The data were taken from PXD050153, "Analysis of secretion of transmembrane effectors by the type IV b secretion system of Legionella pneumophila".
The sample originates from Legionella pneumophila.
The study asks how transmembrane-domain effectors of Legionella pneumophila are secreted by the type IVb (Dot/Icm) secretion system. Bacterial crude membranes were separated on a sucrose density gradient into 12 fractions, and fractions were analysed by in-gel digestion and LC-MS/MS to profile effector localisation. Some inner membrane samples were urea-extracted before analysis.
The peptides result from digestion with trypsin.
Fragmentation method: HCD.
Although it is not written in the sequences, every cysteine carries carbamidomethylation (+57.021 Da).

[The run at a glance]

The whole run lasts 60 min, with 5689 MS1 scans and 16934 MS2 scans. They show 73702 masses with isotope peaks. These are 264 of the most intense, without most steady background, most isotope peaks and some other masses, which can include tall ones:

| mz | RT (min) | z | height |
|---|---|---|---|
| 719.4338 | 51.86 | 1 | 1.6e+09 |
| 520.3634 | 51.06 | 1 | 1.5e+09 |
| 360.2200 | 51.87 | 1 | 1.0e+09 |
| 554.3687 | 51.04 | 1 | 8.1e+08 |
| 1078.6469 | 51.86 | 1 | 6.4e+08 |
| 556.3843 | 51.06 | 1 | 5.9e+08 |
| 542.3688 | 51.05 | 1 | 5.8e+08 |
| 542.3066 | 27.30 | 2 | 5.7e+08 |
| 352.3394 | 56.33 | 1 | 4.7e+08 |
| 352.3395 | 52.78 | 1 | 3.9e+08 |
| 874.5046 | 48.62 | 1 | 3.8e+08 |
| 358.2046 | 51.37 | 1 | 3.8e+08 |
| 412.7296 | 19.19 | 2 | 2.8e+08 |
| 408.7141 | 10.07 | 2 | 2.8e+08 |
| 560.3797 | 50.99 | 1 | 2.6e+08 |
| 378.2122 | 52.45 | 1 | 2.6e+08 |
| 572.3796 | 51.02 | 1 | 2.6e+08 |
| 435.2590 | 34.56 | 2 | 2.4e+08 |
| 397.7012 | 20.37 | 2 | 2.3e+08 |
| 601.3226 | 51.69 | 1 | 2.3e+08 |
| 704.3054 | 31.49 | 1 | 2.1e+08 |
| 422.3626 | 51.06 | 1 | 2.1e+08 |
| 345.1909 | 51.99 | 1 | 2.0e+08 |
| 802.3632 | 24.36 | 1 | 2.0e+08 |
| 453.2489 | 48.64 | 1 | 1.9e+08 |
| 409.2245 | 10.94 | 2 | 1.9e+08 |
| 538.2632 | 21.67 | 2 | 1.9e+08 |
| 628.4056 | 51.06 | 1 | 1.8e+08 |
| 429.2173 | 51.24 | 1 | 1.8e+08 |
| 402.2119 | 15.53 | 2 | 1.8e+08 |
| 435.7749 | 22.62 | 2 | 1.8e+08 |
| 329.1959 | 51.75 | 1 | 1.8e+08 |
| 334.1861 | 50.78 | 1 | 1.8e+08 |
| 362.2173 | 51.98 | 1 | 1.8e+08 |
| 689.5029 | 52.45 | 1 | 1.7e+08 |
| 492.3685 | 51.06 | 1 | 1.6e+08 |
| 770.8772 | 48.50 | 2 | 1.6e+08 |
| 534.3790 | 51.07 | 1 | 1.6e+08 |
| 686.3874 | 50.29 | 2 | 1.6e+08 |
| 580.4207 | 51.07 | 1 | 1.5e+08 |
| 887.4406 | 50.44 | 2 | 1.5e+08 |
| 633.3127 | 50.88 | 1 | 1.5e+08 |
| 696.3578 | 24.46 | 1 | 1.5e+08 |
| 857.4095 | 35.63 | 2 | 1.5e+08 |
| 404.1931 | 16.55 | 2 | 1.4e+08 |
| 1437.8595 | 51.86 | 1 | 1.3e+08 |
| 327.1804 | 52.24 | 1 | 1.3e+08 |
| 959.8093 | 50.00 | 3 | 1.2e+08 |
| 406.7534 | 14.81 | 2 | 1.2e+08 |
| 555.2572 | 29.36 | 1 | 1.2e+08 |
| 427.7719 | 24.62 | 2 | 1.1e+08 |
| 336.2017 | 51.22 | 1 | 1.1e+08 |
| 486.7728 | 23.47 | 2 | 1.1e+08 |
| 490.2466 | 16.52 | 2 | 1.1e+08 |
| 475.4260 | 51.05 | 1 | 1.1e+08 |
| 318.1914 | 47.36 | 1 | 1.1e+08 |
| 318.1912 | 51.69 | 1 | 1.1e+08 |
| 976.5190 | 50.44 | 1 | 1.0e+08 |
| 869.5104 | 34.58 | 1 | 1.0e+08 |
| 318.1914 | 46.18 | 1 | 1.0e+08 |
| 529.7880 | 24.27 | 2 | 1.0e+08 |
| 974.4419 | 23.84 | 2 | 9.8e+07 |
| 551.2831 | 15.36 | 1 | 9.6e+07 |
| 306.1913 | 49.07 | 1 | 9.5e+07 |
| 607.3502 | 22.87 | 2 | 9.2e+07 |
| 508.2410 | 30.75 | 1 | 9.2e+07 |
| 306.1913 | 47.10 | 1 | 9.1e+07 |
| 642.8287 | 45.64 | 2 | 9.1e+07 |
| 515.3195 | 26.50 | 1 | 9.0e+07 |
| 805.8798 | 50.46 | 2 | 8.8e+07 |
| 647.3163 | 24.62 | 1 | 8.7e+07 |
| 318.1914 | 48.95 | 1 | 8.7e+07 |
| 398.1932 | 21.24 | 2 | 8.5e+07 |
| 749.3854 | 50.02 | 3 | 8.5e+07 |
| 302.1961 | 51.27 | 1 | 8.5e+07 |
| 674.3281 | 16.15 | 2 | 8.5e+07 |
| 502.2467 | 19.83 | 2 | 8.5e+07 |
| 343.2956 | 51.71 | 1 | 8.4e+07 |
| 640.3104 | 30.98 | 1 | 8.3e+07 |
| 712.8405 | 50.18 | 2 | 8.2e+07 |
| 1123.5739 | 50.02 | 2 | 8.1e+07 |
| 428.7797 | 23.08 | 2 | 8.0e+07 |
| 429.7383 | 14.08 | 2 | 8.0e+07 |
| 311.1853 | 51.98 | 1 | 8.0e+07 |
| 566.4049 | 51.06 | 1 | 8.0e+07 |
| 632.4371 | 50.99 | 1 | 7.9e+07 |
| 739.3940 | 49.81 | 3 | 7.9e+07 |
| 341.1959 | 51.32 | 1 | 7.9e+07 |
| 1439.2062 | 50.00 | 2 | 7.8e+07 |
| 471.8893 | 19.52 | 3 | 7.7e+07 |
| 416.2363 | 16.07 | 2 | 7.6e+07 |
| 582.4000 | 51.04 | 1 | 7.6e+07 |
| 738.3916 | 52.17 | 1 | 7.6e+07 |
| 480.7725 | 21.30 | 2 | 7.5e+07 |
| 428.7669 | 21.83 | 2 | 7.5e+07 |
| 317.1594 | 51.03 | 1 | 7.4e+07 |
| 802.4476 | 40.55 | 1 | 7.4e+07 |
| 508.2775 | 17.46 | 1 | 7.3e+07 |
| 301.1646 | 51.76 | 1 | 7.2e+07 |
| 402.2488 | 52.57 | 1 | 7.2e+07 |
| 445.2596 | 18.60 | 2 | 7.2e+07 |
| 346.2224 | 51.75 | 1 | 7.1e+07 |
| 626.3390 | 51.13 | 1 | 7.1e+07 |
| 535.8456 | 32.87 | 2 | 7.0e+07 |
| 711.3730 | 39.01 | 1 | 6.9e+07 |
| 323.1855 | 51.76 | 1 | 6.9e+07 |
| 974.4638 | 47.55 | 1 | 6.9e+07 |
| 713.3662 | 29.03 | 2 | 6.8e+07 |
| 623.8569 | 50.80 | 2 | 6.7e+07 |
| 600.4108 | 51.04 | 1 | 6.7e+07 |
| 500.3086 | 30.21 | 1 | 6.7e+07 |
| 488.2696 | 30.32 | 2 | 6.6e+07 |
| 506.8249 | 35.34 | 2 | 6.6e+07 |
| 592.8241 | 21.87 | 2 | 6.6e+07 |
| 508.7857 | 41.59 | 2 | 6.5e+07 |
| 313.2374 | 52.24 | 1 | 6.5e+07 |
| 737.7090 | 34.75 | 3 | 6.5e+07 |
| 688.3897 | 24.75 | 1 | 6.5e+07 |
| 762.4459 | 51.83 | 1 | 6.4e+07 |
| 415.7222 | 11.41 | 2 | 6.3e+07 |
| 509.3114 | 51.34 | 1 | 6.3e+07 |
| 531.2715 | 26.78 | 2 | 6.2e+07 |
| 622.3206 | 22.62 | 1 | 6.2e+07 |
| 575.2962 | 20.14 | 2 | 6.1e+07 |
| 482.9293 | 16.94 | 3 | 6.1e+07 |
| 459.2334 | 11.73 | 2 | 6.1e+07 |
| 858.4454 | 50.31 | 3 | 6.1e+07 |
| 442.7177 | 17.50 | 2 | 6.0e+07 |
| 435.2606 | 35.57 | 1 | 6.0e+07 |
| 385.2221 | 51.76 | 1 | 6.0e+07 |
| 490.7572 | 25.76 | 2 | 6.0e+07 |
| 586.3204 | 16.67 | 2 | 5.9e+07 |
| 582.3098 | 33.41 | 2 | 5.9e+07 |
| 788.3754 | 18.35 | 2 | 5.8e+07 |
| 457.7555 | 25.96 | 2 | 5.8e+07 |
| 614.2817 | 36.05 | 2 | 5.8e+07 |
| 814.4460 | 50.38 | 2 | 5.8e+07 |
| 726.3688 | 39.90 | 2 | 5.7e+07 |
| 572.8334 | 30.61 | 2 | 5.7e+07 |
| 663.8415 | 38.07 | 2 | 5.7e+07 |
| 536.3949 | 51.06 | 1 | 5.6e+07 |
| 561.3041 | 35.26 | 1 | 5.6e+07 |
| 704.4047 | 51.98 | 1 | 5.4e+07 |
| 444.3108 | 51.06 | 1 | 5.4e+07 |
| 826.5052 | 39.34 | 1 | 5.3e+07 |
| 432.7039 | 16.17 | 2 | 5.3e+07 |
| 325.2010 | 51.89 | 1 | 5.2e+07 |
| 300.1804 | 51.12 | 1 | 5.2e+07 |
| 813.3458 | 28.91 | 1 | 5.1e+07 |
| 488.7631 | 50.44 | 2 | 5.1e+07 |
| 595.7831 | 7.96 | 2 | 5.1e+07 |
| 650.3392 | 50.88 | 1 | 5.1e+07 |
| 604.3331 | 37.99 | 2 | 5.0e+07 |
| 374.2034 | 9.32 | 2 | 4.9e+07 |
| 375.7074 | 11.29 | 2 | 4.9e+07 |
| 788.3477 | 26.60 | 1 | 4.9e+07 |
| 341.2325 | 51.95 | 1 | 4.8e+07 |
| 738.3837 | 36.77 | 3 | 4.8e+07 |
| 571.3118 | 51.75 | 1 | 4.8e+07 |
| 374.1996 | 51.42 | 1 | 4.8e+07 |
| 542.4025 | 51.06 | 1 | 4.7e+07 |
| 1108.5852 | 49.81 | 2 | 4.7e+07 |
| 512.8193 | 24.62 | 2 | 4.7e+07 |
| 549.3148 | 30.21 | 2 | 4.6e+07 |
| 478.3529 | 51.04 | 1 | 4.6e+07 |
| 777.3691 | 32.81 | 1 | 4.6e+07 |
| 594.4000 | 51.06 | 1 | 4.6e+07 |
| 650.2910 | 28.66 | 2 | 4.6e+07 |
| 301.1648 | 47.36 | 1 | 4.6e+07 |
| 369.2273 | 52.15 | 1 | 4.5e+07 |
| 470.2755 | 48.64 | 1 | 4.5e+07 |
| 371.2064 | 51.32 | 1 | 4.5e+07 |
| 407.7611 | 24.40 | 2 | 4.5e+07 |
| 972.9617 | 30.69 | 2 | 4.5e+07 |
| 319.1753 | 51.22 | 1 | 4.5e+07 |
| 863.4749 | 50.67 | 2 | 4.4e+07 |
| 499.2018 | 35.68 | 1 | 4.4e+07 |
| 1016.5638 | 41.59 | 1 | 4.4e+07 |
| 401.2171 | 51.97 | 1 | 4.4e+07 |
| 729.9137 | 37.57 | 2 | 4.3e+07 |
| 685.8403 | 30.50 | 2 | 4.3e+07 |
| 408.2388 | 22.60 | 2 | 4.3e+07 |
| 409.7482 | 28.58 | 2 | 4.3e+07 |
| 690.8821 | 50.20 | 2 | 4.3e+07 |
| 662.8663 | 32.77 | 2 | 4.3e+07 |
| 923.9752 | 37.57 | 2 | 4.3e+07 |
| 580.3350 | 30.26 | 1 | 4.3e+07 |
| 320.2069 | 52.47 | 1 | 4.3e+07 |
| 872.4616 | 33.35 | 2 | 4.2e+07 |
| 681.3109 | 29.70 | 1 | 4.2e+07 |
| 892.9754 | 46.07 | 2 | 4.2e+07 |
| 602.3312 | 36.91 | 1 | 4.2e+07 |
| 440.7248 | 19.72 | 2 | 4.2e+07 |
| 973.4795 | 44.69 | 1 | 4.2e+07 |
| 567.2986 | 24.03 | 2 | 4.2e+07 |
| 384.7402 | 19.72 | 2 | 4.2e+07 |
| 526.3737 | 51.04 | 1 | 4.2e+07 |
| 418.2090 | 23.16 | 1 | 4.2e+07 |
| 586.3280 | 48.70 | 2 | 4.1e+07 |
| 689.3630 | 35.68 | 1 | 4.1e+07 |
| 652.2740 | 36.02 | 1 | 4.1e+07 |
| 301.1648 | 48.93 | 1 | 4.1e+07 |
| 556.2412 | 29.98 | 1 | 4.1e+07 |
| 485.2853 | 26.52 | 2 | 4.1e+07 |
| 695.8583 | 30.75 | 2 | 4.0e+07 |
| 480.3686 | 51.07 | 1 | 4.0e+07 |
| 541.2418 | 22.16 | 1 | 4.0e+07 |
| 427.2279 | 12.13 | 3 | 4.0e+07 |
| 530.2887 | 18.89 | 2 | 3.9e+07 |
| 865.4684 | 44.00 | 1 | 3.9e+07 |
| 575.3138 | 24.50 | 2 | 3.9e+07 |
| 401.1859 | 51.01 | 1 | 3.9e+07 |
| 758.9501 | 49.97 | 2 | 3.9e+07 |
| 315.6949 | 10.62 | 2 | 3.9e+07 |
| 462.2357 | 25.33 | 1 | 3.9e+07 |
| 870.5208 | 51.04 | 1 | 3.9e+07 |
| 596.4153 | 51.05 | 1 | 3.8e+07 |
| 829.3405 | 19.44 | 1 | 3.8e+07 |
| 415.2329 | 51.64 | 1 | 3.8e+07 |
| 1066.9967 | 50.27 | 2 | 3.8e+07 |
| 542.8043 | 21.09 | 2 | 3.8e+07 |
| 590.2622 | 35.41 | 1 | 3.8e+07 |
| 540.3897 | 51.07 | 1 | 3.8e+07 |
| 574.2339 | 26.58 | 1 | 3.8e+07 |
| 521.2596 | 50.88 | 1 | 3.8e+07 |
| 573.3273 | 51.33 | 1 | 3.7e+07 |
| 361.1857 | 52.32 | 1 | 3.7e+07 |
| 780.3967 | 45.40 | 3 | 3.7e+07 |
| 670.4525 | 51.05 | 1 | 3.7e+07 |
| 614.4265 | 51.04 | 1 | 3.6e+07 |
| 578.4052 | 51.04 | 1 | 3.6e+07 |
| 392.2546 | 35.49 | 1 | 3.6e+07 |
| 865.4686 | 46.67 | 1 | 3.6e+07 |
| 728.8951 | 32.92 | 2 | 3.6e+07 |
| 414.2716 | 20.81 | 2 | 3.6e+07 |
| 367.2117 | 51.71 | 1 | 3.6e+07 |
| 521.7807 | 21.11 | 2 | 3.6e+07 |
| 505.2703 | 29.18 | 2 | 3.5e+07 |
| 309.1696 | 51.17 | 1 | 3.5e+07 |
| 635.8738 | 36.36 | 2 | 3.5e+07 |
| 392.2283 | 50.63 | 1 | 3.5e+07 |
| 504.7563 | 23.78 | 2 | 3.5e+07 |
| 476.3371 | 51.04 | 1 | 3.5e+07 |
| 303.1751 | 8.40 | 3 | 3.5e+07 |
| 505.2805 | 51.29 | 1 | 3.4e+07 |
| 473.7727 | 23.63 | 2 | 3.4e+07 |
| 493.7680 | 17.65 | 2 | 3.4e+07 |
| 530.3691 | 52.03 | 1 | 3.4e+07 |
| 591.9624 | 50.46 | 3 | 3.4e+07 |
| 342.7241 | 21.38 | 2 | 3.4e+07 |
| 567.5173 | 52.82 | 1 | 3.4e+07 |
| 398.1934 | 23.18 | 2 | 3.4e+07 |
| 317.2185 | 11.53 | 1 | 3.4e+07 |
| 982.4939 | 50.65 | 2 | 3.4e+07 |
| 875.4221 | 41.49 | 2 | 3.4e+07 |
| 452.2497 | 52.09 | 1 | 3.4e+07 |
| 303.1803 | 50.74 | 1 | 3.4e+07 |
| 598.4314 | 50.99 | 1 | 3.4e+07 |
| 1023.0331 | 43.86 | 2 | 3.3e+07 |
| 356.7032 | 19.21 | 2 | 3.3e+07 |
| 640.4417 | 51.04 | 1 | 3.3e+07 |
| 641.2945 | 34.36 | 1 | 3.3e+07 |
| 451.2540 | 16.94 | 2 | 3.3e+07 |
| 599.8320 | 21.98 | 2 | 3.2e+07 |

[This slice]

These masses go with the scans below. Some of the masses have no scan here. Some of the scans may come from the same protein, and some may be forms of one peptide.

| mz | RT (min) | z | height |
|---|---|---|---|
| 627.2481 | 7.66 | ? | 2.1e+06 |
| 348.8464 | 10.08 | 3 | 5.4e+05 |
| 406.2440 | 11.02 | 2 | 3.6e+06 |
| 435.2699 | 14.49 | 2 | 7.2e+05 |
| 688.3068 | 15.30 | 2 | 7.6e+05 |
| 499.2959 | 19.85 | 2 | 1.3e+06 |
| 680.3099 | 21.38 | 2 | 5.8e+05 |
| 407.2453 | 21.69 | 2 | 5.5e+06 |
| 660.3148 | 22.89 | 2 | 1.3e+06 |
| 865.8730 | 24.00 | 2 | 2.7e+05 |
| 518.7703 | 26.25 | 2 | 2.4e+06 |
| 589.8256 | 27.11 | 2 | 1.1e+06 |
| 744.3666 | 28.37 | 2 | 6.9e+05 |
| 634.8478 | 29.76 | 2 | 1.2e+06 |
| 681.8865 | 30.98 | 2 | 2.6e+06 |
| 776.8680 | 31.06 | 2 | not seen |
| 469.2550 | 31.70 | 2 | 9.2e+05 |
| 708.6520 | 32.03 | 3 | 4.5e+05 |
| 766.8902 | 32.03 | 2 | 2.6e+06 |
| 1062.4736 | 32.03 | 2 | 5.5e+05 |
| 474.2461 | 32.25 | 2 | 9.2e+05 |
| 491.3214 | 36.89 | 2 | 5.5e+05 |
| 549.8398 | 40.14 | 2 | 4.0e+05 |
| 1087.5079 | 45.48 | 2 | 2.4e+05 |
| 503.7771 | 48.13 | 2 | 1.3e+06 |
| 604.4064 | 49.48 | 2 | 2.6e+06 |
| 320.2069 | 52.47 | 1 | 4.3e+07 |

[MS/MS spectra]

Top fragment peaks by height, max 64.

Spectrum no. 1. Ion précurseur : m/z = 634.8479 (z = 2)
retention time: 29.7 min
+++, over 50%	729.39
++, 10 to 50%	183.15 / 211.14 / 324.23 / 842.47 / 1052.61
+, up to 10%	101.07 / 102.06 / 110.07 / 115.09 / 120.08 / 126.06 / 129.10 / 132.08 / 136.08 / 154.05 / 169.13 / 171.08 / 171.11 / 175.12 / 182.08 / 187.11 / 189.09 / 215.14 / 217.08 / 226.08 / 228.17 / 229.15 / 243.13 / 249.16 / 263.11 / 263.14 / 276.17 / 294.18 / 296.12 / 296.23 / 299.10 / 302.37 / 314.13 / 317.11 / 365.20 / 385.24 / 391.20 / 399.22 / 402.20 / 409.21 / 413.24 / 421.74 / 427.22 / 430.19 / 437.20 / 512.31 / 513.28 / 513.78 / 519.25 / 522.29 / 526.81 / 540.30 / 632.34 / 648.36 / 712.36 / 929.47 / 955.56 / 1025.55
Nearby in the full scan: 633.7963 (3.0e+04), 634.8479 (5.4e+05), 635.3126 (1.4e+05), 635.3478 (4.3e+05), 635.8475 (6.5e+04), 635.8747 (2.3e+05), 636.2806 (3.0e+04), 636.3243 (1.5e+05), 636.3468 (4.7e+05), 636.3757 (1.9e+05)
Assignments: 175.12 (y1 +R), 276.17 (y2 +T), 519.25 (y4 +NE), 632.34 (y5 +I), 729.39 (y6 +P), 365.20 (y6++), 842.47 (y7 +L), 421.74 (y7++), 955.56 (y8 +L), 1052.61 (y9 +P), 526.81 (y9++), 217.08 (b2 +SE), 314.13 (b3 +P), 427.22 (b4 +L), 540.30 (b5 +L), 712.36 (y6-NH3), 296.12 (b3-H2O), 409.21 (b4-H2O), 522.29 (b5-H2O), 189.09 (a2), 399.22 (a4), 512.31 (a5), 183.15 (int(PL-CO)), 211.14 (int(PL)), 324.23 (int(PLL)), 102.06 (immonium E)
ID: SEPLLPINETR, secure
Source protein: Type 4 coupling protein DotL (dotL, Q5ZYC6)

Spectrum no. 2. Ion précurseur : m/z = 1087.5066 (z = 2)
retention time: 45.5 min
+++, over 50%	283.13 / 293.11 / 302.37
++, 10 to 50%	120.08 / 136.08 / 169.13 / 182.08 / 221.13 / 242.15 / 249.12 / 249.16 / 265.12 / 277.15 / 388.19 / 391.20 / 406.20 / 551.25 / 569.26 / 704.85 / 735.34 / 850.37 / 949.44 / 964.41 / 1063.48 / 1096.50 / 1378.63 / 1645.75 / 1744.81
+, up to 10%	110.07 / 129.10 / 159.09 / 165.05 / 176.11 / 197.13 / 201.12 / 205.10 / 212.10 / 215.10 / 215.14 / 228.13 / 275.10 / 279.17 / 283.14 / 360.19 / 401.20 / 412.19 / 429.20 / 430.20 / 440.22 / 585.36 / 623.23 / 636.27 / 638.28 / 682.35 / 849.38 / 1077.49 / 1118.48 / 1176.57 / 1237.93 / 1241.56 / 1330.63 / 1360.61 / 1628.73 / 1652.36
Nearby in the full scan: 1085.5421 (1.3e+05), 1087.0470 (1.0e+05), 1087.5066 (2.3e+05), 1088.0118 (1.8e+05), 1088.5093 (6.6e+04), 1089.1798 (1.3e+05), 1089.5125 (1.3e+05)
Assignments: 182.08 (y1 +Y), 283.13 (y2 +T), 430.20 (y3 +F), 1096.50 (y9), 1378.63 (y12 +PGQ), 293.11 (b2 +EY), 406.20 (b3 +L), 569.26 (b4 +Y), 682.35 (b5 +L), 1645.75 (b14), 1744.81 (b15 +V), 412.19 (y3-H2O), 1360.61 (y12-H2O), 275.10 (b2-H2O), 388.19 (b3-H2O), 551.25 (b4-H2O), 1628.73 (b14-NH3), 265.12 (a2), 212.10 (int(NP)), 215.10 (int(DV)), 221.13 (int(FT-CO)), 228.13 (int(LN)), 249.12 (int(FT)), 249.16 (int(YL-CO)), 277.15 (int(YL)), 283.14 (int(PGQ)), 391.20 (int(YLN)), 429.20 (int(DVDV)), 440.22 (int(YLY)), 636.27 (int(PGQHTD)), 110.07 (immonium H), 120.08 (immonium F), 136.08 (immonium Y)
ID: EYLYLNPGQHTDVDVFTY, secure
Source protein: Type II secretion system core protein G (gspG, A0AAN5Q898)

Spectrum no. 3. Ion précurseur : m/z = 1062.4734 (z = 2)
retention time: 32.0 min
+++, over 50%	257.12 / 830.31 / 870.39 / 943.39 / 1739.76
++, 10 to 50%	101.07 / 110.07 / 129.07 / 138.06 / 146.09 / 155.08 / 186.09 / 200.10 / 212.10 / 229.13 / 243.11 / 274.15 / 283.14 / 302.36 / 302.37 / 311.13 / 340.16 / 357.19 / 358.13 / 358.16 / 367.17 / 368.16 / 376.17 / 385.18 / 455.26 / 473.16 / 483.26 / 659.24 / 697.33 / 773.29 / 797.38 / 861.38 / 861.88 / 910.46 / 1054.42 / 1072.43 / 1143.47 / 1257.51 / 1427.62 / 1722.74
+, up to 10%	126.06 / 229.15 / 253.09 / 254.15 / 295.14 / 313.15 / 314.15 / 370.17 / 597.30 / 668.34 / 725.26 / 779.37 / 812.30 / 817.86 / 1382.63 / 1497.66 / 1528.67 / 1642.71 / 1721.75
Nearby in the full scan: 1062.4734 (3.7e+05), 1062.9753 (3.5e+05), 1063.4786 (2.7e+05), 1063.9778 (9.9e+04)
Assignments: 243.11 (y2 +HS), 358.13 (y3 +D), 473.16 (y4 +D), 659.24 (y5 +W), 773.29 (y6 +N), 830.31 (y7 +G), 943.39 (y8 +I), 1072.43 (y9 +E), 1143.47 (y10 +A), 1257.51 (y11 +N), 1427.62 (y13 +GI), 1528.67 (y14 +T), 1642.71 (y16 +GG), 1739.76 (y17 +P), 870.39 (y17++), 129.07 (b2 +GA), 200.10 (b3 +A), 257.12 (b4 +G), 385.18 (b5 +Q), 697.33 (b9), 812.30 (y7-H2O), 1054.42 (y9-H2O), 1721.75 (y17-H2O), 1722.74 (y17-NH3), 861.38 (y17-H2O++), 861.88 (y17-NH3++), 367.17 (b5-H2O), 368.16 (b5-NH3), 101.07 (a2), 229.13 (a4), 357.19 (a5), 155.08 (int(PG)), 186.09 (int(GQ)), 212.10 (int(PGG)), 253.09 (int(DH)), 283.14 (int(GQP)), 313.15 (int(PGGT)), 340.16 (int(GQPG)), 370.17 (int(PGGTG)), 483.26 (int(PGGTGI)), 110.07 (immonium H)
ID: GAAGQPGGTGINAEIGNWDDHS, secure
Source protein: Type II secretion system core protein G (gspG, A0AAN5Q898)

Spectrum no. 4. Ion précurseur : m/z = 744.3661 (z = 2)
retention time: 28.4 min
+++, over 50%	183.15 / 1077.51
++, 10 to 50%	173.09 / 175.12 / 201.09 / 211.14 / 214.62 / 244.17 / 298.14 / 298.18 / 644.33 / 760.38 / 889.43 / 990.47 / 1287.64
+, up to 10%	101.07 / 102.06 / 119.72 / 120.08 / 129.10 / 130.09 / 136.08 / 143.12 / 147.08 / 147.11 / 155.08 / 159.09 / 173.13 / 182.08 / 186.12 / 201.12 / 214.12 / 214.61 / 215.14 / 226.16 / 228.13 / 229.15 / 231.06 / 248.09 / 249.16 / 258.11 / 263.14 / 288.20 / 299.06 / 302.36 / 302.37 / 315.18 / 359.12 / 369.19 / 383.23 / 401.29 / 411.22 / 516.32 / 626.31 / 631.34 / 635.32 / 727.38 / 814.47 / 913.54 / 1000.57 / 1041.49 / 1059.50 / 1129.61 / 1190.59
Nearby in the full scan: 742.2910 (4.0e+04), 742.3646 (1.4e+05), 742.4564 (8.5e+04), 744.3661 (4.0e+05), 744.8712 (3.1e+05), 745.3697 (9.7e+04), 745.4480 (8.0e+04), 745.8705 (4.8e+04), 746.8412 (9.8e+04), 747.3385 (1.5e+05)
Assignments: 147.11 (y1 +K), 244.17 (y2 +P), 814.47 (y7), 913.54 (y8 +V), 1000.57 (y9 +S), 1129.61 (y10 +E), 231.06 (b2 +DD), 359.12 (b3 +Q), 129.10 (y1-H2O), 130.09 (y1-NH3), 226.16 (y2-H2O), 101.07 (immonium Q), 102.06 (immonium E)
ID: DDQESVNIETIPK, probable
Source protein: Type 4 coupling protein DotL (dotL, Q5ZYC6)

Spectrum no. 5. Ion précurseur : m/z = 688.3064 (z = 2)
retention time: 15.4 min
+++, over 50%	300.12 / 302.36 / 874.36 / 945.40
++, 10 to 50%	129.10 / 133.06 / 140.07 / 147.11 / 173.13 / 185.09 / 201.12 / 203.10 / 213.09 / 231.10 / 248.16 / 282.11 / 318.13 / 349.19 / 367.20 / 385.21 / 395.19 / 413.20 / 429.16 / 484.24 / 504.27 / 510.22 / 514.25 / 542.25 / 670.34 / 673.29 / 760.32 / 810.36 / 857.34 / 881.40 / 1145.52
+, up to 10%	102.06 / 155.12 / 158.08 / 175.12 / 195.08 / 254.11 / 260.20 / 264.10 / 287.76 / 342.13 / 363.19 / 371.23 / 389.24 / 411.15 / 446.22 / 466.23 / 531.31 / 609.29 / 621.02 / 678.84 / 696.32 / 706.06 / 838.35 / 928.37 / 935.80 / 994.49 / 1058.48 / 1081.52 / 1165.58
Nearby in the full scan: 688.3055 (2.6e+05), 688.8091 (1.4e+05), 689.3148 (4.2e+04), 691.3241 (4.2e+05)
Assignments: 147.11 (y1 +K), 248.16 (y2 +T), 363.19 (y3 +D), 510.22 (y4 +M(ox)), 673.29 (y5 +Y), 760.32 (y6 +S), 874.36 (y7 +N), 945.40 (y8 +A), 1058.48 (y9 +I), 1145.52 (y10 +S), 231.10 (b2 +ET), 318.13 (b3 +S), 129.10 (y1-H2O), 446.22 (y4-CH4SO), 609.29 (y5-CH4SO), 696.32 (y6-CH4SO), 810.36 (y7-CH4SO), 857.34 (y7-NH3), 881.40 (y8-CH4SO), 928.37 (y8-NH3), 994.49 (y9-CH4SO), 1081.52 (y10-CH4SO), 213.09 (b2-H2O), 300.12 (b3-H2O), 413.20 (b4-H2O), 484.24 (b5-H2O), 102.06 (a1), 203.10 (a2), 173.13 (int(SI-CO)), 201.12 (int(SI))
ID: ETSIANSYM(ox)DTK, secure
Source protein: Type 4 coupling protein DotL (dotL, Q5ZYC6)

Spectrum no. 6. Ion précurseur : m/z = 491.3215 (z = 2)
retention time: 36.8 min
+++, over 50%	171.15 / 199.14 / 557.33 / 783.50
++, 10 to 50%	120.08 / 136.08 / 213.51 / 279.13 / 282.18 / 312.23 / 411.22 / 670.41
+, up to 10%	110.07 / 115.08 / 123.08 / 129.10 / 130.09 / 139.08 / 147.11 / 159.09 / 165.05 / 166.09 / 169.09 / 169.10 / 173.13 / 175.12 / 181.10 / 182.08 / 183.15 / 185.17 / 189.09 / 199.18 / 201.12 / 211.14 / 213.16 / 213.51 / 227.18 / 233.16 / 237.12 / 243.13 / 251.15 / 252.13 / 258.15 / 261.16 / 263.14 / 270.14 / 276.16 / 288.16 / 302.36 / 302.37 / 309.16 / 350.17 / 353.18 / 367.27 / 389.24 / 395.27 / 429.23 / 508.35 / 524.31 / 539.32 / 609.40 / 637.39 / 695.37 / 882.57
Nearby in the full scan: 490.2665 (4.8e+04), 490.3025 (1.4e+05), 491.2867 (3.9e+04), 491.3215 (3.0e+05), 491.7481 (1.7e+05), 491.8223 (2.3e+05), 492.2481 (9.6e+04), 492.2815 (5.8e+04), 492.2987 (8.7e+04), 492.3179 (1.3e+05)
Assignments: 147.11 (y1 +K), 276.16 (y2 +E), 389.24 (y3 +L), 557.33 (y5 +PA), 670.41 (y6 +L), 783.50 (y7 +L), 882.57 (y8 +V), 199.14 (b2 +VV), 312.23 (b3 +L), 129.10 (y1-H2O), 130.09 (y1-NH3), 258.15 (y2-H2O), 539.32 (y5-H2O), 171.15 (a2), 169.10 (int(PA)), 183.15 (int(LP-CO)), 185.17 (int(VL-CO)), 199.18 (int(LL-CO)), 211.14 (int(LP)), 213.16 (int(VL)), 227.18 (int(LL)), 243.13 (int(LE)), 282.18 (int(LPA)), 395.27 (int(LLPA)), 411.22 (int(PALE))
ID: VVLLPALEK, secure
Source protein: Type 4 coupling protein DotL (dotL, Q5ZYC6)

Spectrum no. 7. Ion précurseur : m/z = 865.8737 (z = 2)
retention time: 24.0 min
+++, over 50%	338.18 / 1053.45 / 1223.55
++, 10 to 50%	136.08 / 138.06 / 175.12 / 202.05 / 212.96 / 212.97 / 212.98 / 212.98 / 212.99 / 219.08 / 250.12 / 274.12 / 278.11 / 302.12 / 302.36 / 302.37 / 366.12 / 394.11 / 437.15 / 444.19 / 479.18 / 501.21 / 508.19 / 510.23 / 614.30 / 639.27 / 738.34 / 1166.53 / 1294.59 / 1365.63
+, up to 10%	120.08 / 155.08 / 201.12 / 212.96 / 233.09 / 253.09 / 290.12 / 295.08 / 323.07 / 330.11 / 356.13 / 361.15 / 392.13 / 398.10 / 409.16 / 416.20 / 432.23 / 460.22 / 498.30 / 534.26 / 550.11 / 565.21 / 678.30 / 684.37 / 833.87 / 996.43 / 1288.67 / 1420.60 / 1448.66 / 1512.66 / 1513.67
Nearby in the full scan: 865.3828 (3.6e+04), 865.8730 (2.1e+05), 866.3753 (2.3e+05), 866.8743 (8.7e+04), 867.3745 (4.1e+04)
Assignments: 175.12 (y1 +R), 338.18 (y2 +Y), 510.23 (y4 +GD), 639.27 (y5 +E), 738.34 (y6 +V), 996.43 (y8 +EE), 1053.45 (y9 +G), 1166.53 (y10 +L), 1223.55 (y11 +G), 1294.59 (y12 +A), 1365.63 (y13 +A), 1512.66 (y14 +M(ox)), 219.08 (b2 +AM(ox)), 366.12 (b3 +M(ox)), 437.15 (b4 +A), 508.19 (b5 +A), 565.21 (b6 +G), 678.30 (b7 +L), 1448.66 (y14-CH4SO), 155.08 (b2-CH4SO), 302.12 (b3-CH4SO), 444.19 (b5-CH4SO), 501.21 (b6-CH4SO), 614.30 (b7-CH4SO), 409.16 (a4), 833.87 (parent-CH4SO++), 290.12 (int(M(ox)AA)), 295.08 (int(M(ox)M(ox))), 136.08 (immonium Y), 1513.67 (y14 iso1)
ID: AM(ox)M(ox)AAGLGEEVEGDYR, secure
Source protein: Type 4 coupling protein DotL (dotL, Q5ZYC6)

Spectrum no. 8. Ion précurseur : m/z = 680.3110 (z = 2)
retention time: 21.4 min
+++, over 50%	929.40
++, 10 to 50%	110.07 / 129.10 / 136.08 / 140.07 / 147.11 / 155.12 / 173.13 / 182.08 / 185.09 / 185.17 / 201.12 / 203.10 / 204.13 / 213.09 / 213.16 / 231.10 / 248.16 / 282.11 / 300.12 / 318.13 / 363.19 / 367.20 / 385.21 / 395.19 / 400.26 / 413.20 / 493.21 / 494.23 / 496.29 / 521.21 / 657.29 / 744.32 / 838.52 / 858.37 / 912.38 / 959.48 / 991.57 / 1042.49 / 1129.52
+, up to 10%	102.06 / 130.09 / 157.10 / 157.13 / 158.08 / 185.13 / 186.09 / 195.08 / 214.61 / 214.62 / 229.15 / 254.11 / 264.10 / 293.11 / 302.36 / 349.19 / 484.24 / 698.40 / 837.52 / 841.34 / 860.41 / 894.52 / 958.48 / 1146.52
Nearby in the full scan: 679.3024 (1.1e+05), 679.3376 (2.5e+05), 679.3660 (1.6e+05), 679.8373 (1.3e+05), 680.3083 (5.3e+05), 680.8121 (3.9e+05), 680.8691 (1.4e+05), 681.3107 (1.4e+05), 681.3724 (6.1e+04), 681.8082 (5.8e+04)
Against scan 5, the neutral mass is about 15.99 Da lighter. The peaks in common include scan 5's b2, b3, y1, y2 and y3. Shifted by that mass: that scan's y4 to 494.23, y5 to 657.29, y6 to 744.32, y7 to 858.37, y8 to 929.40.
Assignments: 147.11 (y1 +K), 248.16 (y2 +T), 363.19 (y3 +D), 494.23 (y4 +M), 657.29 (y5 +Y), 744.32 (y6 +S), 858.37 (y7 +N), 929.40 (y8 +A), 1042.49 (y9 +I), 1129.52 (y10 +S), 231.10 (b2 +ET), 318.13 (b3 +S), 129.10 (y1-H2O), 130.09 (y1-NH3), 841.34 (y7-NH3), 912.38 (y8-NH3), 213.09 (b2-H2O), 300.12 (b3-H2O), 413.20 (b4-H2O), 484.24 (b5-H2O), 102.06 (a1), 203.10 (a2), 157.13 (int(IA-CO)), 173.13 (int(SI-CO)), 185.13 (int(IA)), 186.09 (int(AN)), 201.12 (int(SI)), 136.08 (immonium Y)
ID: ETSIANSYMDTK, secure
Source protein: Type 4 coupling protein DotL (dotL, Q5ZYC6)

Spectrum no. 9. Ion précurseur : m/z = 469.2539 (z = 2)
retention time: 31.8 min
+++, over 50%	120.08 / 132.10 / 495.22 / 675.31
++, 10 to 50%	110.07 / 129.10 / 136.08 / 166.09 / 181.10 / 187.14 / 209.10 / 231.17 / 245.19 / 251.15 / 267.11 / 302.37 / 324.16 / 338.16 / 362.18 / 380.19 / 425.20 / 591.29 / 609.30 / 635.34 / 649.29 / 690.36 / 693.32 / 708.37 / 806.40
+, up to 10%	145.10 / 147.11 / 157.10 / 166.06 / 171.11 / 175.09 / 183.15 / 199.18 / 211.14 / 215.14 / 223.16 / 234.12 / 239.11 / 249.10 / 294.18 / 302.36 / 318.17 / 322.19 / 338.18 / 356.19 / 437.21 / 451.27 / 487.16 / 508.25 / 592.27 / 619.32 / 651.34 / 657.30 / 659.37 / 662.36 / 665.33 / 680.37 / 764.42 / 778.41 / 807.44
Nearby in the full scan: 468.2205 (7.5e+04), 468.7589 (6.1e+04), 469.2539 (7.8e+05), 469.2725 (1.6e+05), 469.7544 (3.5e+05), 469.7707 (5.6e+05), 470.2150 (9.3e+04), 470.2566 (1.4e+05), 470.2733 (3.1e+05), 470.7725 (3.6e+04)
Assignments: 132.10 (y1 +L), 245.19 (y2 +L), 267.11 (b2 +HE), 380.19 (b3 +L), 495.22 (b4 +D), 592.27 (b5 +P), 693.32 (b6 +T), 806.40 (b7 +L), 249.10 (b2-H2O), 362.18 (b3-H2O), 675.31 (b6-H2O), 338.16 (b6-H2O++), 239.11 (a2), 665.33 (a6), 778.41 (a7), 187.14 (int(TL-CO)), 215.14 (int(TL)), 110.07 (immonium H)
ID: HELDPTLL, secure
Source protein: Type 4 coupling protein DotL (dotL, Q5ZYC6)

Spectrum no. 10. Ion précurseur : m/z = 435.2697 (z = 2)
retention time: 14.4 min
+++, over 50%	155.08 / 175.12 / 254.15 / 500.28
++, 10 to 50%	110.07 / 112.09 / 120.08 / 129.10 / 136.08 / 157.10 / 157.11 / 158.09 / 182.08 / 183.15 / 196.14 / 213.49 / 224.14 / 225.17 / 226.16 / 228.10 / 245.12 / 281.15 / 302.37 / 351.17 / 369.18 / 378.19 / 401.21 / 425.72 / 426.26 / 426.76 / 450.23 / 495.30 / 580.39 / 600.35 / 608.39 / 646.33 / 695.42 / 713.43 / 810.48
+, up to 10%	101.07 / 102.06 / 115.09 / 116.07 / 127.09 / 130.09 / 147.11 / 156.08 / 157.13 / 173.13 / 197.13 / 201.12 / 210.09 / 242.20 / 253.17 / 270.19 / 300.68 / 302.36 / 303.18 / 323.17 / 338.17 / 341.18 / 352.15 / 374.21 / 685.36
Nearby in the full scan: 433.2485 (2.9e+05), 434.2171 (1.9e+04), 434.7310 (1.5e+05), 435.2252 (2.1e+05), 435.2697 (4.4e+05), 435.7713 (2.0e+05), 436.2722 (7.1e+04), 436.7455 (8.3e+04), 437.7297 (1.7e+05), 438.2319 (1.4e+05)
Assignments: 175.12 (y1 +R), 600.35 (y5), 300.68 (y5++), 713.43 (y6 +L), 270.19 (b2 +RL), 495.30 (b4 +PQ), 608.39 (b5 +I), 695.42 (b6 +S), 157.11 (y1-H2O), 158.09 (y1-NH3), 245.12 (y2-NH3), 253.17 (b2-NH3), 242.20 (a2), 580.39 (a5), 426.26 (parent-H2O++), 426.76 (parent-NH3++), 101.07 (immonium Q), 112.09 (immonium R-NH3)
ID: RLPQISR, secure
Source protein: Type 4 coupling protein DotL (dotL, Q5ZYC6)

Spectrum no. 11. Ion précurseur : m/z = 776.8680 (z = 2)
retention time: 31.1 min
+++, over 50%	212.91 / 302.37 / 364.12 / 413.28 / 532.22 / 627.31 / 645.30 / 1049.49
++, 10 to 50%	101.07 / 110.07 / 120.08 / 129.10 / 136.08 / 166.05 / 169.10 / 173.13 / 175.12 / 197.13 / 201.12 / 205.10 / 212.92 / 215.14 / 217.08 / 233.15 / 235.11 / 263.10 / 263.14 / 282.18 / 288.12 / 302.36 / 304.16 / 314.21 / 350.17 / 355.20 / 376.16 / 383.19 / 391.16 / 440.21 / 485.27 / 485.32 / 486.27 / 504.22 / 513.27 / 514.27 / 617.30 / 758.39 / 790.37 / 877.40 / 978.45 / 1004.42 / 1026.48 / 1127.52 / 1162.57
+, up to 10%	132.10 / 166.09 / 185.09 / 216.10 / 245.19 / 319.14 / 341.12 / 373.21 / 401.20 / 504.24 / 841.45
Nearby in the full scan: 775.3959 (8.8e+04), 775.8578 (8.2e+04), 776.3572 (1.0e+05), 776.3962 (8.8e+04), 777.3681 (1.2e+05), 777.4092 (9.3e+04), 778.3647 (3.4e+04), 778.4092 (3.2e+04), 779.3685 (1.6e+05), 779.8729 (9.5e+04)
Assignments: 175.12 (y1 +R), 304.16 (y2 +E), 627.31 (y5 +PPE), 790.37 (y6 +Y), 877.40 (y7 +S), 978.45 (y8 +T), 1049.49 (y9 +A), 1162.57 (y10 +I), 263.10 (b2 +DF), 391.16 (b3 +Q), 504.24 (b4 +I), 235.11 (a2), 373.21 (int(IATS)), 101.07 (immonium Q), 120.08 (immonium F), 136.08 (immonium Y)
ID: DFQIATSYPPEER, secure
Source protein: Type 4 coupling protein DotL (dotL, Q5ZYC6)

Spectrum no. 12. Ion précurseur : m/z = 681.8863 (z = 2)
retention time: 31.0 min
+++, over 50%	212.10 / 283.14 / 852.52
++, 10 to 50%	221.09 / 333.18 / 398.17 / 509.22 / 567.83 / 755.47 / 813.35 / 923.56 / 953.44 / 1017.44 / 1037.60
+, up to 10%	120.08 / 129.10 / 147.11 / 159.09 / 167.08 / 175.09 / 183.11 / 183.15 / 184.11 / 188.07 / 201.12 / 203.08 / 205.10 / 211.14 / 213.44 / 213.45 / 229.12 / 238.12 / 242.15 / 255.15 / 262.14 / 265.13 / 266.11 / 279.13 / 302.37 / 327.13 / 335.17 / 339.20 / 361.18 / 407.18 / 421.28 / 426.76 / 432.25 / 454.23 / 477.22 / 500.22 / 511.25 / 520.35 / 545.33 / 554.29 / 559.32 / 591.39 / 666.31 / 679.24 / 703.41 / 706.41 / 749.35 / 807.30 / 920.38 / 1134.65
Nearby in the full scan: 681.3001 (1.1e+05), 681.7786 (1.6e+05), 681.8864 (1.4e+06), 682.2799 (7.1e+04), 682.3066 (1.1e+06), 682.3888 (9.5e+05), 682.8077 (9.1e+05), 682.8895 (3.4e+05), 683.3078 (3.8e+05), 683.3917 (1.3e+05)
Assignments: 147.11 (y1 +K), 262.14 (y2 +D), 333.18 (y3 +A), 432.25 (y4 +V), 545.33 (y5 +L), 755.47 (y7 +PI), 852.52 (y8 +P), 426.76 (y8++), 923.56 (y9 +A), 1037.60 (y10 +N), 1134.65 (y11 +P), 567.83 (y11++), 229.12 (b2 +ID), 511.25 (b5 +PNA), 129.10 (y1-H2O), 559.32 (y11-NH3++), 201.12 (a2), 283.14 (int(PNA)), 327.13 (int(DPN)), 398.17 (int(DPNA)), 421.28 (int(PPIL)), 520.35 (int(PPILV)), 591.39 (int(PPILVA))
ID: IDPNAPPILVADK, secure
Source protein: Type 4 coupling protein DotL (dotL, Q5ZYC6)

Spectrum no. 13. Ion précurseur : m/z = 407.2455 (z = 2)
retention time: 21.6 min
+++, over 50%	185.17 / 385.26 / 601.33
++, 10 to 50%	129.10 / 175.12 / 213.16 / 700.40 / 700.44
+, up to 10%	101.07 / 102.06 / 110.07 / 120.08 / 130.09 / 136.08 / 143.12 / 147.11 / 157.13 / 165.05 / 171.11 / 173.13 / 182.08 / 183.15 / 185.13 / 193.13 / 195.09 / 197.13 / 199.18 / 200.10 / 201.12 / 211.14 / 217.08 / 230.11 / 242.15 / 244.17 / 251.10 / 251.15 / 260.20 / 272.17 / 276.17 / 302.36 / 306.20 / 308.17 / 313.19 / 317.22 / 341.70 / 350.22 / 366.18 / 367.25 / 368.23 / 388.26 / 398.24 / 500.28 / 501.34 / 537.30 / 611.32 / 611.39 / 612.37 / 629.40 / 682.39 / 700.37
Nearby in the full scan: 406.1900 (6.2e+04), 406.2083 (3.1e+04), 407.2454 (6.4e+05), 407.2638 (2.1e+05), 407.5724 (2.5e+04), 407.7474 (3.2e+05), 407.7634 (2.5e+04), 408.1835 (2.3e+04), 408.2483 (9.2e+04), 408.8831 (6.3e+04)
Assignments: 175.12 (y1 +R), 385.26 (y3 +PL), 500.28 (y4 +D), 601.33 (y5 +T), 700.40 (y6 +V), 213.16 (b2 +LV), 367.25 (y3-H2O), 368.23 (y3-NH3), 682.39 (y6-H2O), 341.70 (y6-H2O++), 185.17 (a2), 398.24 (parent-H2O++), 173.13 (int(VT-CO)), 183.15 (int(PL-CO)), 201.12 (int(VT)), 211.14 (int(PL)), 217.08 (int(TD))
ID: LVTDPLR, secure
Source protein: Type 4 coupling protein DotL (dotL, Q5ZYC6)

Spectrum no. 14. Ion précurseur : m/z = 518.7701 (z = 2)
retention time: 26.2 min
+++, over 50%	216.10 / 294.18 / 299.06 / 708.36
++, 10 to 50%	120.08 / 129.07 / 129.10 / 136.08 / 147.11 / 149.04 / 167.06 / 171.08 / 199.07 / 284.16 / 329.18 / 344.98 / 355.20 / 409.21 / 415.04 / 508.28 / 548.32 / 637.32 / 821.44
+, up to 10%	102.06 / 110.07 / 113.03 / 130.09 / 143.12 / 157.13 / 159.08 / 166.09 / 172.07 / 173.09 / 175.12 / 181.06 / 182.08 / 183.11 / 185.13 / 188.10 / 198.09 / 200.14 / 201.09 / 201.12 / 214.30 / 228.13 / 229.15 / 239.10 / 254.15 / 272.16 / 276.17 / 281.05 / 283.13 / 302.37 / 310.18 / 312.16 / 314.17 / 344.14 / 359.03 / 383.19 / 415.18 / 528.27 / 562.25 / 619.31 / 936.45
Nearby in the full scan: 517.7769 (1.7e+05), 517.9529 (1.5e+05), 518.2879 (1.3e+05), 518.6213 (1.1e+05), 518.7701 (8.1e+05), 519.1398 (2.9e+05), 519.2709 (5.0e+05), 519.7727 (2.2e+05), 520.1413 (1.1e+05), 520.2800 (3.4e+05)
Assignments: 147.11 (y1 +K), 294.18 (y2 +F), 409.21 (y3 +D), 508.28 (y4 +V), 637.32 (y5 +E), 708.36 (y6 +A), 821.44 (y7 +L), 216.10 (b2 +TN), 329.18 (b3 +L), 129.10 (y1-H2O), 130.09 (y1-NH3), 276.17 (y2-H2O), 619.31 (y5-H2O), 198.09 (b2-H2O), 199.07 (b2-NH3), 312.16 (b3-NH3), 383.19 (b4-NH3), 188.10 (a2), 157.13 (int(LA-CO)), 173.09 (int(AE-CO)), 185.13 (int(LA)), 200.14 (int(NL-CO)), 201.09 (int(AE)), 228.13 (int(NL)), 314.17 (int(LAE)), 344.14 (int(EVD)), 415.18 (int(AEVD)), 102.06 (immonium E), 120.08 (immonium F)
ID: TNLAEVDFK, secure
Source protein: Type 4 coupling protein DotL (dotL, Q5ZYC6)

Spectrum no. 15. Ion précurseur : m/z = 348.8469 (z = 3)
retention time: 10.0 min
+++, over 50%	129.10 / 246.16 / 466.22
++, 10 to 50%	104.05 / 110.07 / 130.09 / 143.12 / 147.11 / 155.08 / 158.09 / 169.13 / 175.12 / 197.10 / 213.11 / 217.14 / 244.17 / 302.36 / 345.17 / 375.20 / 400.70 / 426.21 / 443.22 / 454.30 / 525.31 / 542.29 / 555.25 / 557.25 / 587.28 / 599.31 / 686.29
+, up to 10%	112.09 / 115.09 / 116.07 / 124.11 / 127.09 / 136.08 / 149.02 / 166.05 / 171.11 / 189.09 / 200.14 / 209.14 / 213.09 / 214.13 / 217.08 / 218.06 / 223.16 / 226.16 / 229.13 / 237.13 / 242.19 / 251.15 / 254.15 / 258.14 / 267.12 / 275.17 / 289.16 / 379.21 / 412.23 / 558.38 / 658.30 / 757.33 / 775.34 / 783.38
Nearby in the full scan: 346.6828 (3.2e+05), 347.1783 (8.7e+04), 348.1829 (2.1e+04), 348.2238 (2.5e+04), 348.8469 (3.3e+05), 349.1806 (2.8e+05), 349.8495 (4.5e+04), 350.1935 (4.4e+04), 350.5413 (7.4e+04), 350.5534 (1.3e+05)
Assignments: 175.12 (y1 +R), 246.16 (y2 +A), 375.20 (y3 +E), 587.28 (y5 +PD), 400.70 (y7++ +GR), 466.22 (y8++ +M), 158.09 (y1-NH3), 229.13 (y2-NH3), 783.38 (y7-NH3), 217.14 (a2), 345.17 (int(MGR)), 426.21 (int(GRPD)), 104.05 (immonium M), 112.09 (immonium R-NH3)
ID: IMGRPDEAR, secure
Source protein: Type II secretion system core protein G (gspG, A0AAN5Q898)

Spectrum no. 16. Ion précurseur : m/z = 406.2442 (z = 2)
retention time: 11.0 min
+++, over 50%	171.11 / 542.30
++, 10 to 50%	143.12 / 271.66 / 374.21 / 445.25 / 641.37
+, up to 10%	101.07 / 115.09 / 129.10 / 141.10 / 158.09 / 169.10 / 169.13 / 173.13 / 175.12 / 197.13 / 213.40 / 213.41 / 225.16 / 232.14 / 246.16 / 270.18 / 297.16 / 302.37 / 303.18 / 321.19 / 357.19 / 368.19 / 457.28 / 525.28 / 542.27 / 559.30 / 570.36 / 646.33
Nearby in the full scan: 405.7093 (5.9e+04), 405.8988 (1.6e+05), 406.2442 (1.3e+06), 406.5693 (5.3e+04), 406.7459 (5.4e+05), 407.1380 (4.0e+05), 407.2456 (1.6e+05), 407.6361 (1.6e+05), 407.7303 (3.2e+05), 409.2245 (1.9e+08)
Assignments: 175.12 (y1 +R), 246.16 (y2 +A), 374.21 (y3 +Q), 445.25 (y4 +A), 542.30 (y5 +P), 271.66 (y5++), 641.37 (y6 +V), 321.19 (y6++), 171.11 (b2 +AV), 270.18 (b3 +V), 158.09 (y1-NH3), 357.19 (y3-NH3), 525.28 (y5-NH3), 143.12 (a2), 141.10 (int(PA-CO)), 169.10 (int(PA)), 169.13 (int(VP-CO)), 197.13 (int(VP)), 297.16 (int(PAQ)), 368.19 (int(PAQA)), 101.07 (immonium Q)
ID: AVVPAQAR, secure
Source protein: Type 4 coupling protein DotL (dotL, Q5ZYC6)

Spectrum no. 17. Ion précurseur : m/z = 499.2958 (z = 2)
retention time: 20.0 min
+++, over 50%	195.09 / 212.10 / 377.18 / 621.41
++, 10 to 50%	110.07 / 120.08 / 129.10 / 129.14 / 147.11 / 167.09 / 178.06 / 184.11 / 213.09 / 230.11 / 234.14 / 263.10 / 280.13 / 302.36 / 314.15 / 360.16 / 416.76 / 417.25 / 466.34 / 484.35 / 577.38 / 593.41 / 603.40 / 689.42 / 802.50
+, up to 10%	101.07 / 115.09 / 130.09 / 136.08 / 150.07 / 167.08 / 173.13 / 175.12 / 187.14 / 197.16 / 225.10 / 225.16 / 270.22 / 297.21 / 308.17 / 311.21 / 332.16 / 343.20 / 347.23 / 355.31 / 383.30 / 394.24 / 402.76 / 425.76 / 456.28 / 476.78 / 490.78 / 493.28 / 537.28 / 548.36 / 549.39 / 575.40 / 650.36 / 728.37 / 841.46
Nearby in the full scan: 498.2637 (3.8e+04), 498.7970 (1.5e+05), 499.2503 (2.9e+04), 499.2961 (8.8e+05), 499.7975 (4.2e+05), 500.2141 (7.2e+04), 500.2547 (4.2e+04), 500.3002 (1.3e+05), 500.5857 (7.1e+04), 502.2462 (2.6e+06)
Assignments: none
ID: unidentified

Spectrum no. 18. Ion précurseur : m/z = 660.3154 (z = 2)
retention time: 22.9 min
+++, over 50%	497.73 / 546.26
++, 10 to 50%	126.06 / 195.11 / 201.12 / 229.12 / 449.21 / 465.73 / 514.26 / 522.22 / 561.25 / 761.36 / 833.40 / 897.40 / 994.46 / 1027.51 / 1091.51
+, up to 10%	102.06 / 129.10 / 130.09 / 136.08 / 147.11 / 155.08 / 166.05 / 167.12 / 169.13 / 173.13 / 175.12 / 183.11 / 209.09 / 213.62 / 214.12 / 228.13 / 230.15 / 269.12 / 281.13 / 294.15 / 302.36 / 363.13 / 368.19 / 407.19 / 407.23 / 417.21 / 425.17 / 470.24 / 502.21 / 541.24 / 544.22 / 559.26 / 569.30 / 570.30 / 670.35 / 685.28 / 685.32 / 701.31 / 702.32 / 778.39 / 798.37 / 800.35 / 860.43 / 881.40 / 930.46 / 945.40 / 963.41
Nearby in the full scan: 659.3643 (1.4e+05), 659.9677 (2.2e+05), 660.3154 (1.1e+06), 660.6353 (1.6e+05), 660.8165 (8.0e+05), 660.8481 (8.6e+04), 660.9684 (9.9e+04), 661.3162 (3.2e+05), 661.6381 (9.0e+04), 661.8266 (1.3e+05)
Assignments: 147.11 (y1 +K), 294.15 (y2 +M(ox)), 407.23 (y3 +L), 570.30 (y4 +Y), 685.32 (y5 +D), 800.35 (y6 +D), 897.40 (y7 +P), 449.21 (y7++), 994.46 (y8 +P), 497.73 (y8++), 1091.51 (y9 +P), 546.26 (y9++), 229.12 (b2 +VE), 129.10 (y1-H2O), 130.09 (y1-NH3), 230.15 (y2-CH4SO), 833.40 (y7-CH4SO), 417.21 (y7-CH4SO++), 930.46 (y8-CH4SO), 465.73 (y8-CH4SO++), 1027.51 (y9-CH4SO), 514.26 (y9-CH4SO++), 201.12 (a2), 167.12 (int(PP-CO)), 195.11 (int(PP)), 407.19 (int(PPPD)), 425.17 (int(PPDD)), 522.22 (int(PPPDD)), 685.28 (int(PPPDDY)), 701.31 (int(PPDDYL)), 102.06 (immonium E), 136.08 (immonium Y)
ID: VEPPPDDYLM(ox)K, secure
Source protein: Type 4 coupling protein DotL (dotL, Q5ZYC6)

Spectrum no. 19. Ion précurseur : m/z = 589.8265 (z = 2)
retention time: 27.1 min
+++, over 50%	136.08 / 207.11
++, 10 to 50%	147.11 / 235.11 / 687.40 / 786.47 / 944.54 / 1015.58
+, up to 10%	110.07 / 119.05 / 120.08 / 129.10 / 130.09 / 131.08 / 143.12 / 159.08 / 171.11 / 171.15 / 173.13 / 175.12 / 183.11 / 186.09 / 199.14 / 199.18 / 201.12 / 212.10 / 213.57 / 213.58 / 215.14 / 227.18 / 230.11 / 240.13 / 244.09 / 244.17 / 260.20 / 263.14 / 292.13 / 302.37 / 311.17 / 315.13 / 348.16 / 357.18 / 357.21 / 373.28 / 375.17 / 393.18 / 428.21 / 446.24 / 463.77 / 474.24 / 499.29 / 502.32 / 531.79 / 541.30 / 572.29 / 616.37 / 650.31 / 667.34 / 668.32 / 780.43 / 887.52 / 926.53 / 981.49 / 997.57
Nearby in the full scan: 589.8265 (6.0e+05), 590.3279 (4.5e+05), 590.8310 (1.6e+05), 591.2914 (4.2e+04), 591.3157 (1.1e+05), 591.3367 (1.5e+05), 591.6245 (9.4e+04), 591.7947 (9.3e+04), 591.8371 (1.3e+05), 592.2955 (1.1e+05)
Assignments: 147.11 (y1 +K), 260.20 (y2 +I), 373.28 (y3 +L), 502.32 (y4 +E), 616.37 (y5 +N), 687.40 (y6 +A), 786.47 (y7 +V), 887.52 (y8 +T), 944.54 (y9 +G), 1015.58 (y10 +A), 235.11 (b2 +YA), 292.13 (b3 +G), 393.18 (b4 +T), 129.10 (y1-H2O), 130.09 (y1-NH3), 926.53 (y9-H2O), 463.77 (y9-H2O++), 997.57 (y10-H2O), 499.29 (y10-H2O++), 375.17 (b4-H2O), 474.24 (b5-H2O), 207.11 (a2), 131.08 (int(GT-CO)), 143.12 (int(VA-CO)), 159.08 (int(GT)), 171.11 (int(VA)), 173.13 (int(TV-CO)), 183.11 (int(TV-H2O)), 186.09 (int(AN)), 199.18 (int(LI-CO)), 201.12 (int(TV)), 212.10 (int(AGT-H2O)), 227.18 (int(LI)), 230.11 (int(AGT)), 244.09 (int(NE)), 315.13 (int(ANE)), 357.18 (int(NEL)), 428.21 (int(ANEL)), 136.08 (immonium Y)
ID: YAGTVANELIK, secure
Source protein: Type 4 coupling protein DotL (dotL, Q5ZYC6)

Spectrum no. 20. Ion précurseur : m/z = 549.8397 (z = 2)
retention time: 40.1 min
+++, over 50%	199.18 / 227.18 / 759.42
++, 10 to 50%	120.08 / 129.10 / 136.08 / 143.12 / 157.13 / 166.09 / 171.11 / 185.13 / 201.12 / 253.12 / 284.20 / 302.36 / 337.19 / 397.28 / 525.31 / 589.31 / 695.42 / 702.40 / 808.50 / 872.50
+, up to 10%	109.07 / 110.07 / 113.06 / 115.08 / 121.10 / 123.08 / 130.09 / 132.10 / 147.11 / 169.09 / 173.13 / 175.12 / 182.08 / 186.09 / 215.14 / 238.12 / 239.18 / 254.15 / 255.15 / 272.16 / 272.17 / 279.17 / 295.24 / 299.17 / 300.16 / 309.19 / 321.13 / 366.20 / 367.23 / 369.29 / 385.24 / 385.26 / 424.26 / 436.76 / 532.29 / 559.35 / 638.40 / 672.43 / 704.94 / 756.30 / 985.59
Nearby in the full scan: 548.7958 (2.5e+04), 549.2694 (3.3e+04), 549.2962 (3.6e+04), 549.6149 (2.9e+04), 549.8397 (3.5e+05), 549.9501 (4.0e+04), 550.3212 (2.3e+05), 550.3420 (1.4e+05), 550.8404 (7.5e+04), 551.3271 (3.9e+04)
Assignments: 175.12 (y1 +R), 272.17 (y2 +P), 385.26 (y3 +L), 532.29 (y4 +M(ox)), 589.31 (y5 +G), 702.40 (y6 +I), 759.42 (y7 +G), 872.50 (y8 +I), 436.76 (y8++), 985.59 (y9 +L), 227.18 (b2 +LL), 397.28 (b4 +IG), 255.15 (y2-NH3), 525.31 (y5-CH4SO), 638.40 (y6-CH4SO), 695.42 (y7-CH4SO), 808.50 (y8-CH4SO), 199.18 (a2), 369.29 (a4), 143.12 (int(IG-CO)), 171.11 (int(IG)), 284.20 (int(LIG))
ID: LLIGIGM(ox)LPR, secure
Source protein: Cation:proton antiporter (I8Y58_000586, A0AAN5KPD1)

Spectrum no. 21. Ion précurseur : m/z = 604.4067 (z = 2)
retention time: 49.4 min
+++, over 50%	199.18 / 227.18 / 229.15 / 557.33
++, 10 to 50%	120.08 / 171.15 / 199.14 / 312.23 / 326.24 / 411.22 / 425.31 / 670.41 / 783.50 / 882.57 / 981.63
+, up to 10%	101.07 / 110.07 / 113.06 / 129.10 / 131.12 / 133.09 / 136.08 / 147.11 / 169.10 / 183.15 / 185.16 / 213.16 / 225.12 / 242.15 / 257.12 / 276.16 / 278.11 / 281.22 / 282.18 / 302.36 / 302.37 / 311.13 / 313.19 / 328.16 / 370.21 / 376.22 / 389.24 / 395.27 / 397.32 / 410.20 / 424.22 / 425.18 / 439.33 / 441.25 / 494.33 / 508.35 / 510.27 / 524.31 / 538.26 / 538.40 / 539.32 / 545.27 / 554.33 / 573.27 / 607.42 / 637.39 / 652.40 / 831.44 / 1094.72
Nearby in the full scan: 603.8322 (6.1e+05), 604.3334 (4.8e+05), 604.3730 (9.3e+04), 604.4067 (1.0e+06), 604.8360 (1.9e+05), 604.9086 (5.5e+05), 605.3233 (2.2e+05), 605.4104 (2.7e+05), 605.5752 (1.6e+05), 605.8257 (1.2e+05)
Compared with scan 6, this peptide measures about 226.17 Da heavier. Shared peaks include scan 6's y1, y2, y3, y5, y6, y7 and y8. Moved by the same mass: scan 6's b2 to 425.31 (b4 here), b3 to 538.40 (b5 here).
Assignments: 147.11 (y1 +K), 276.16 (y2 +E), 389.24 (y3 +L), 557.33 (y5 +PA), 670.41 (y6 +L), 783.50 (y7 +L), 882.57 (y8 +V), 981.63 (y9 +V), 1094.72 (y10 +L), 227.18 (b2 +IL), 326.24 (b3 +V), 425.31 (b4 +V), 538.40 (b5 +L), 129.10 (y1-H2O), 539.32 (y5-H2O), 652.40 (y6-H2O), 199.18 (a2), 397.32 (a4), 169.10 (int(PA)), 171.15 (int(VV-CO)), 185.16 (int(LV-CO)), 199.14 (int(VV)), 213.16 (int(LV)), 282.18 (int(LPA)), 312.23 (int(LVV)), 395.27 (int(LLPA)), 411.22 (int(PALE))
ID: ILVVLLPALEK, secure
Source protein: Type 4 coupling protein DotL (dotL, Q5ZYC6)

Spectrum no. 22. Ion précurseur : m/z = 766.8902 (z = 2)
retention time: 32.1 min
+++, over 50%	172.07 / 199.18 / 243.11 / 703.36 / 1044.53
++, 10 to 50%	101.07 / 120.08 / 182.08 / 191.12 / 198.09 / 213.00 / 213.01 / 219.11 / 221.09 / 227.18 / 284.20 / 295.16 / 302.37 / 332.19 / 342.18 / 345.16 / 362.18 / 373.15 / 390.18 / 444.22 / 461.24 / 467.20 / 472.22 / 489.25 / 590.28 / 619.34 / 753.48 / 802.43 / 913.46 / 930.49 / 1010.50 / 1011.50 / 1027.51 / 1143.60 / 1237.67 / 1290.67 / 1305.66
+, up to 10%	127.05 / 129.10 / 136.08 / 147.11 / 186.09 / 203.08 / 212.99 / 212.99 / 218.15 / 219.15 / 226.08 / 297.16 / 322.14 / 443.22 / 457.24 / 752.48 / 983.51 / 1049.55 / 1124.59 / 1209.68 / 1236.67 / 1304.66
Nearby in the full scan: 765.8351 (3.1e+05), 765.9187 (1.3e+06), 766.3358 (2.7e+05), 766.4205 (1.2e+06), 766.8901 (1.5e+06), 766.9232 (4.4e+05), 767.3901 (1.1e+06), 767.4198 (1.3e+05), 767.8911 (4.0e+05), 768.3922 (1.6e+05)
Assignments: 147.11 (y1 +K), 218.15 (y2 +A), 332.19 (y3 +N), 461.24 (y4 +E), 590.28 (y5 +E), 703.36 (y6 +I), 802.43 (y7 +V), 930.49 (y8 +Q), 1044.53 (y9 +N), 1143.60 (y10 +V), 1290.67 (y11 +F), 172.07 (b2 +GN), 243.11 (b3 +A), 390.18 (b4 +F), 489.25 (b5 +V), 129.10 (y1-H2O), 443.22 (y4-H2O), 913.46 (y8-NH3), 1027.51 (y9-NH3), 226.08 (b3-NH3), 373.15 (b4-NH3), 472.22 (b5-NH3), 362.18 (a4), 186.09 (int(NA)), 191.12 (int(AF-CO)), 219.11 (int(AF)), 342.18 (int(VNQ)), 101.07 (immonium Q), 120.08 (immonium F)
ID: GNAFVNQVIEENAK, secure
Source protein: 2,3,4,5-tetrahydropyridine-2,6-carboxylate N-succinyltransferase (NCTC12000_02366, A0A378KF00)

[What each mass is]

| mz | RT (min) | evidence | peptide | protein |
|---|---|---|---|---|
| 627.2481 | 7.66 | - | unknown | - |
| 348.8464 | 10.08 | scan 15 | IMGRPDEAR | gspG |
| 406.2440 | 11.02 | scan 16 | AVVPAQAR | dotL |
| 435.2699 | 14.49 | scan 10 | RLPQISR | dotL |
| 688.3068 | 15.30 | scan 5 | ETSIANSYM(ox)DTK | dotL |
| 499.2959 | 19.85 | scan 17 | unknown | - |
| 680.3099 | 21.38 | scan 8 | ETSIANSYMDTK | dotL |
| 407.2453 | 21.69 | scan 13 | LVTDPLR | dotL |
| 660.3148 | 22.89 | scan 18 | VEPPPDDYLM(ox)K | dotL |
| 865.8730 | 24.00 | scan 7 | AM(ox)M(ox)AAGLGEEVEGDYR | dotL |
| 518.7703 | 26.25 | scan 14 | TNLAEVDFK | dotL |
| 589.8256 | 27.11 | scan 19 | YAGTVANELIK | dotL |
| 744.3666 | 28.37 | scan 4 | DDQESVNIETIPK | dotL |
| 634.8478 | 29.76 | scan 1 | SEPLLPINETR | dotL |
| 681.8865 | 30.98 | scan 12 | IDPNAPPILVADK | dotL |
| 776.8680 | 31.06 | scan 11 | DFQIATSYPPEER | dotL |
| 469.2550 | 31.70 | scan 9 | HELDPTLL | dotL |
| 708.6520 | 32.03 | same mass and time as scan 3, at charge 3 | GAAGQPGGTGINAEIGNWDDHS | gspG |
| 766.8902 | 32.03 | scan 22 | GNAFVNQVIEENAK | 2,3,4,5-tetrahydropyridine-2,6-carboxylate N-succinyltransferase (A0A378KF00) |
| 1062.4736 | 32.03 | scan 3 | GAAGQPGGTGINAEIGNWDDHS | gspG |
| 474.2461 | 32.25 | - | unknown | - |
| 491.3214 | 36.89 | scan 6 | VVLLPALEK | dotL |
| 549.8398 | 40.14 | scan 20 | LLIGIGM(ox)LPR | Cation:proton antiporter (A0AAN5KPD1) |
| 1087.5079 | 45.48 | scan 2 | EYLYLNPGQHTDVDVFTY | gspG |
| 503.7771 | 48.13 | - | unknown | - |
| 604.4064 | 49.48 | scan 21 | ILVVLLPALEK | dotL |
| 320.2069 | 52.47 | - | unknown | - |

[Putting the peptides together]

- Scans 1, 4, 5, 6, 7, 8, 9, 10, 11, 12, 13, 14, 16, 18, 19 and 21: 15 peptides of Type 4 coupling protein DotL (dotL, Q5ZYC6). These scans cover residues 9-16, 79-85, 292-311, 360-368, 376-386, 404-419, 449-456, 524-535, 590-600, 683-695, 699-709 and 725-748 of its 783 residues.
- Scans 2, 3 and 15: 3 peptides of Type II secretion system core protein G (gspG, A0AAN5Q898). These scans cover residues 30-38 and 101-140 of its 140 residues.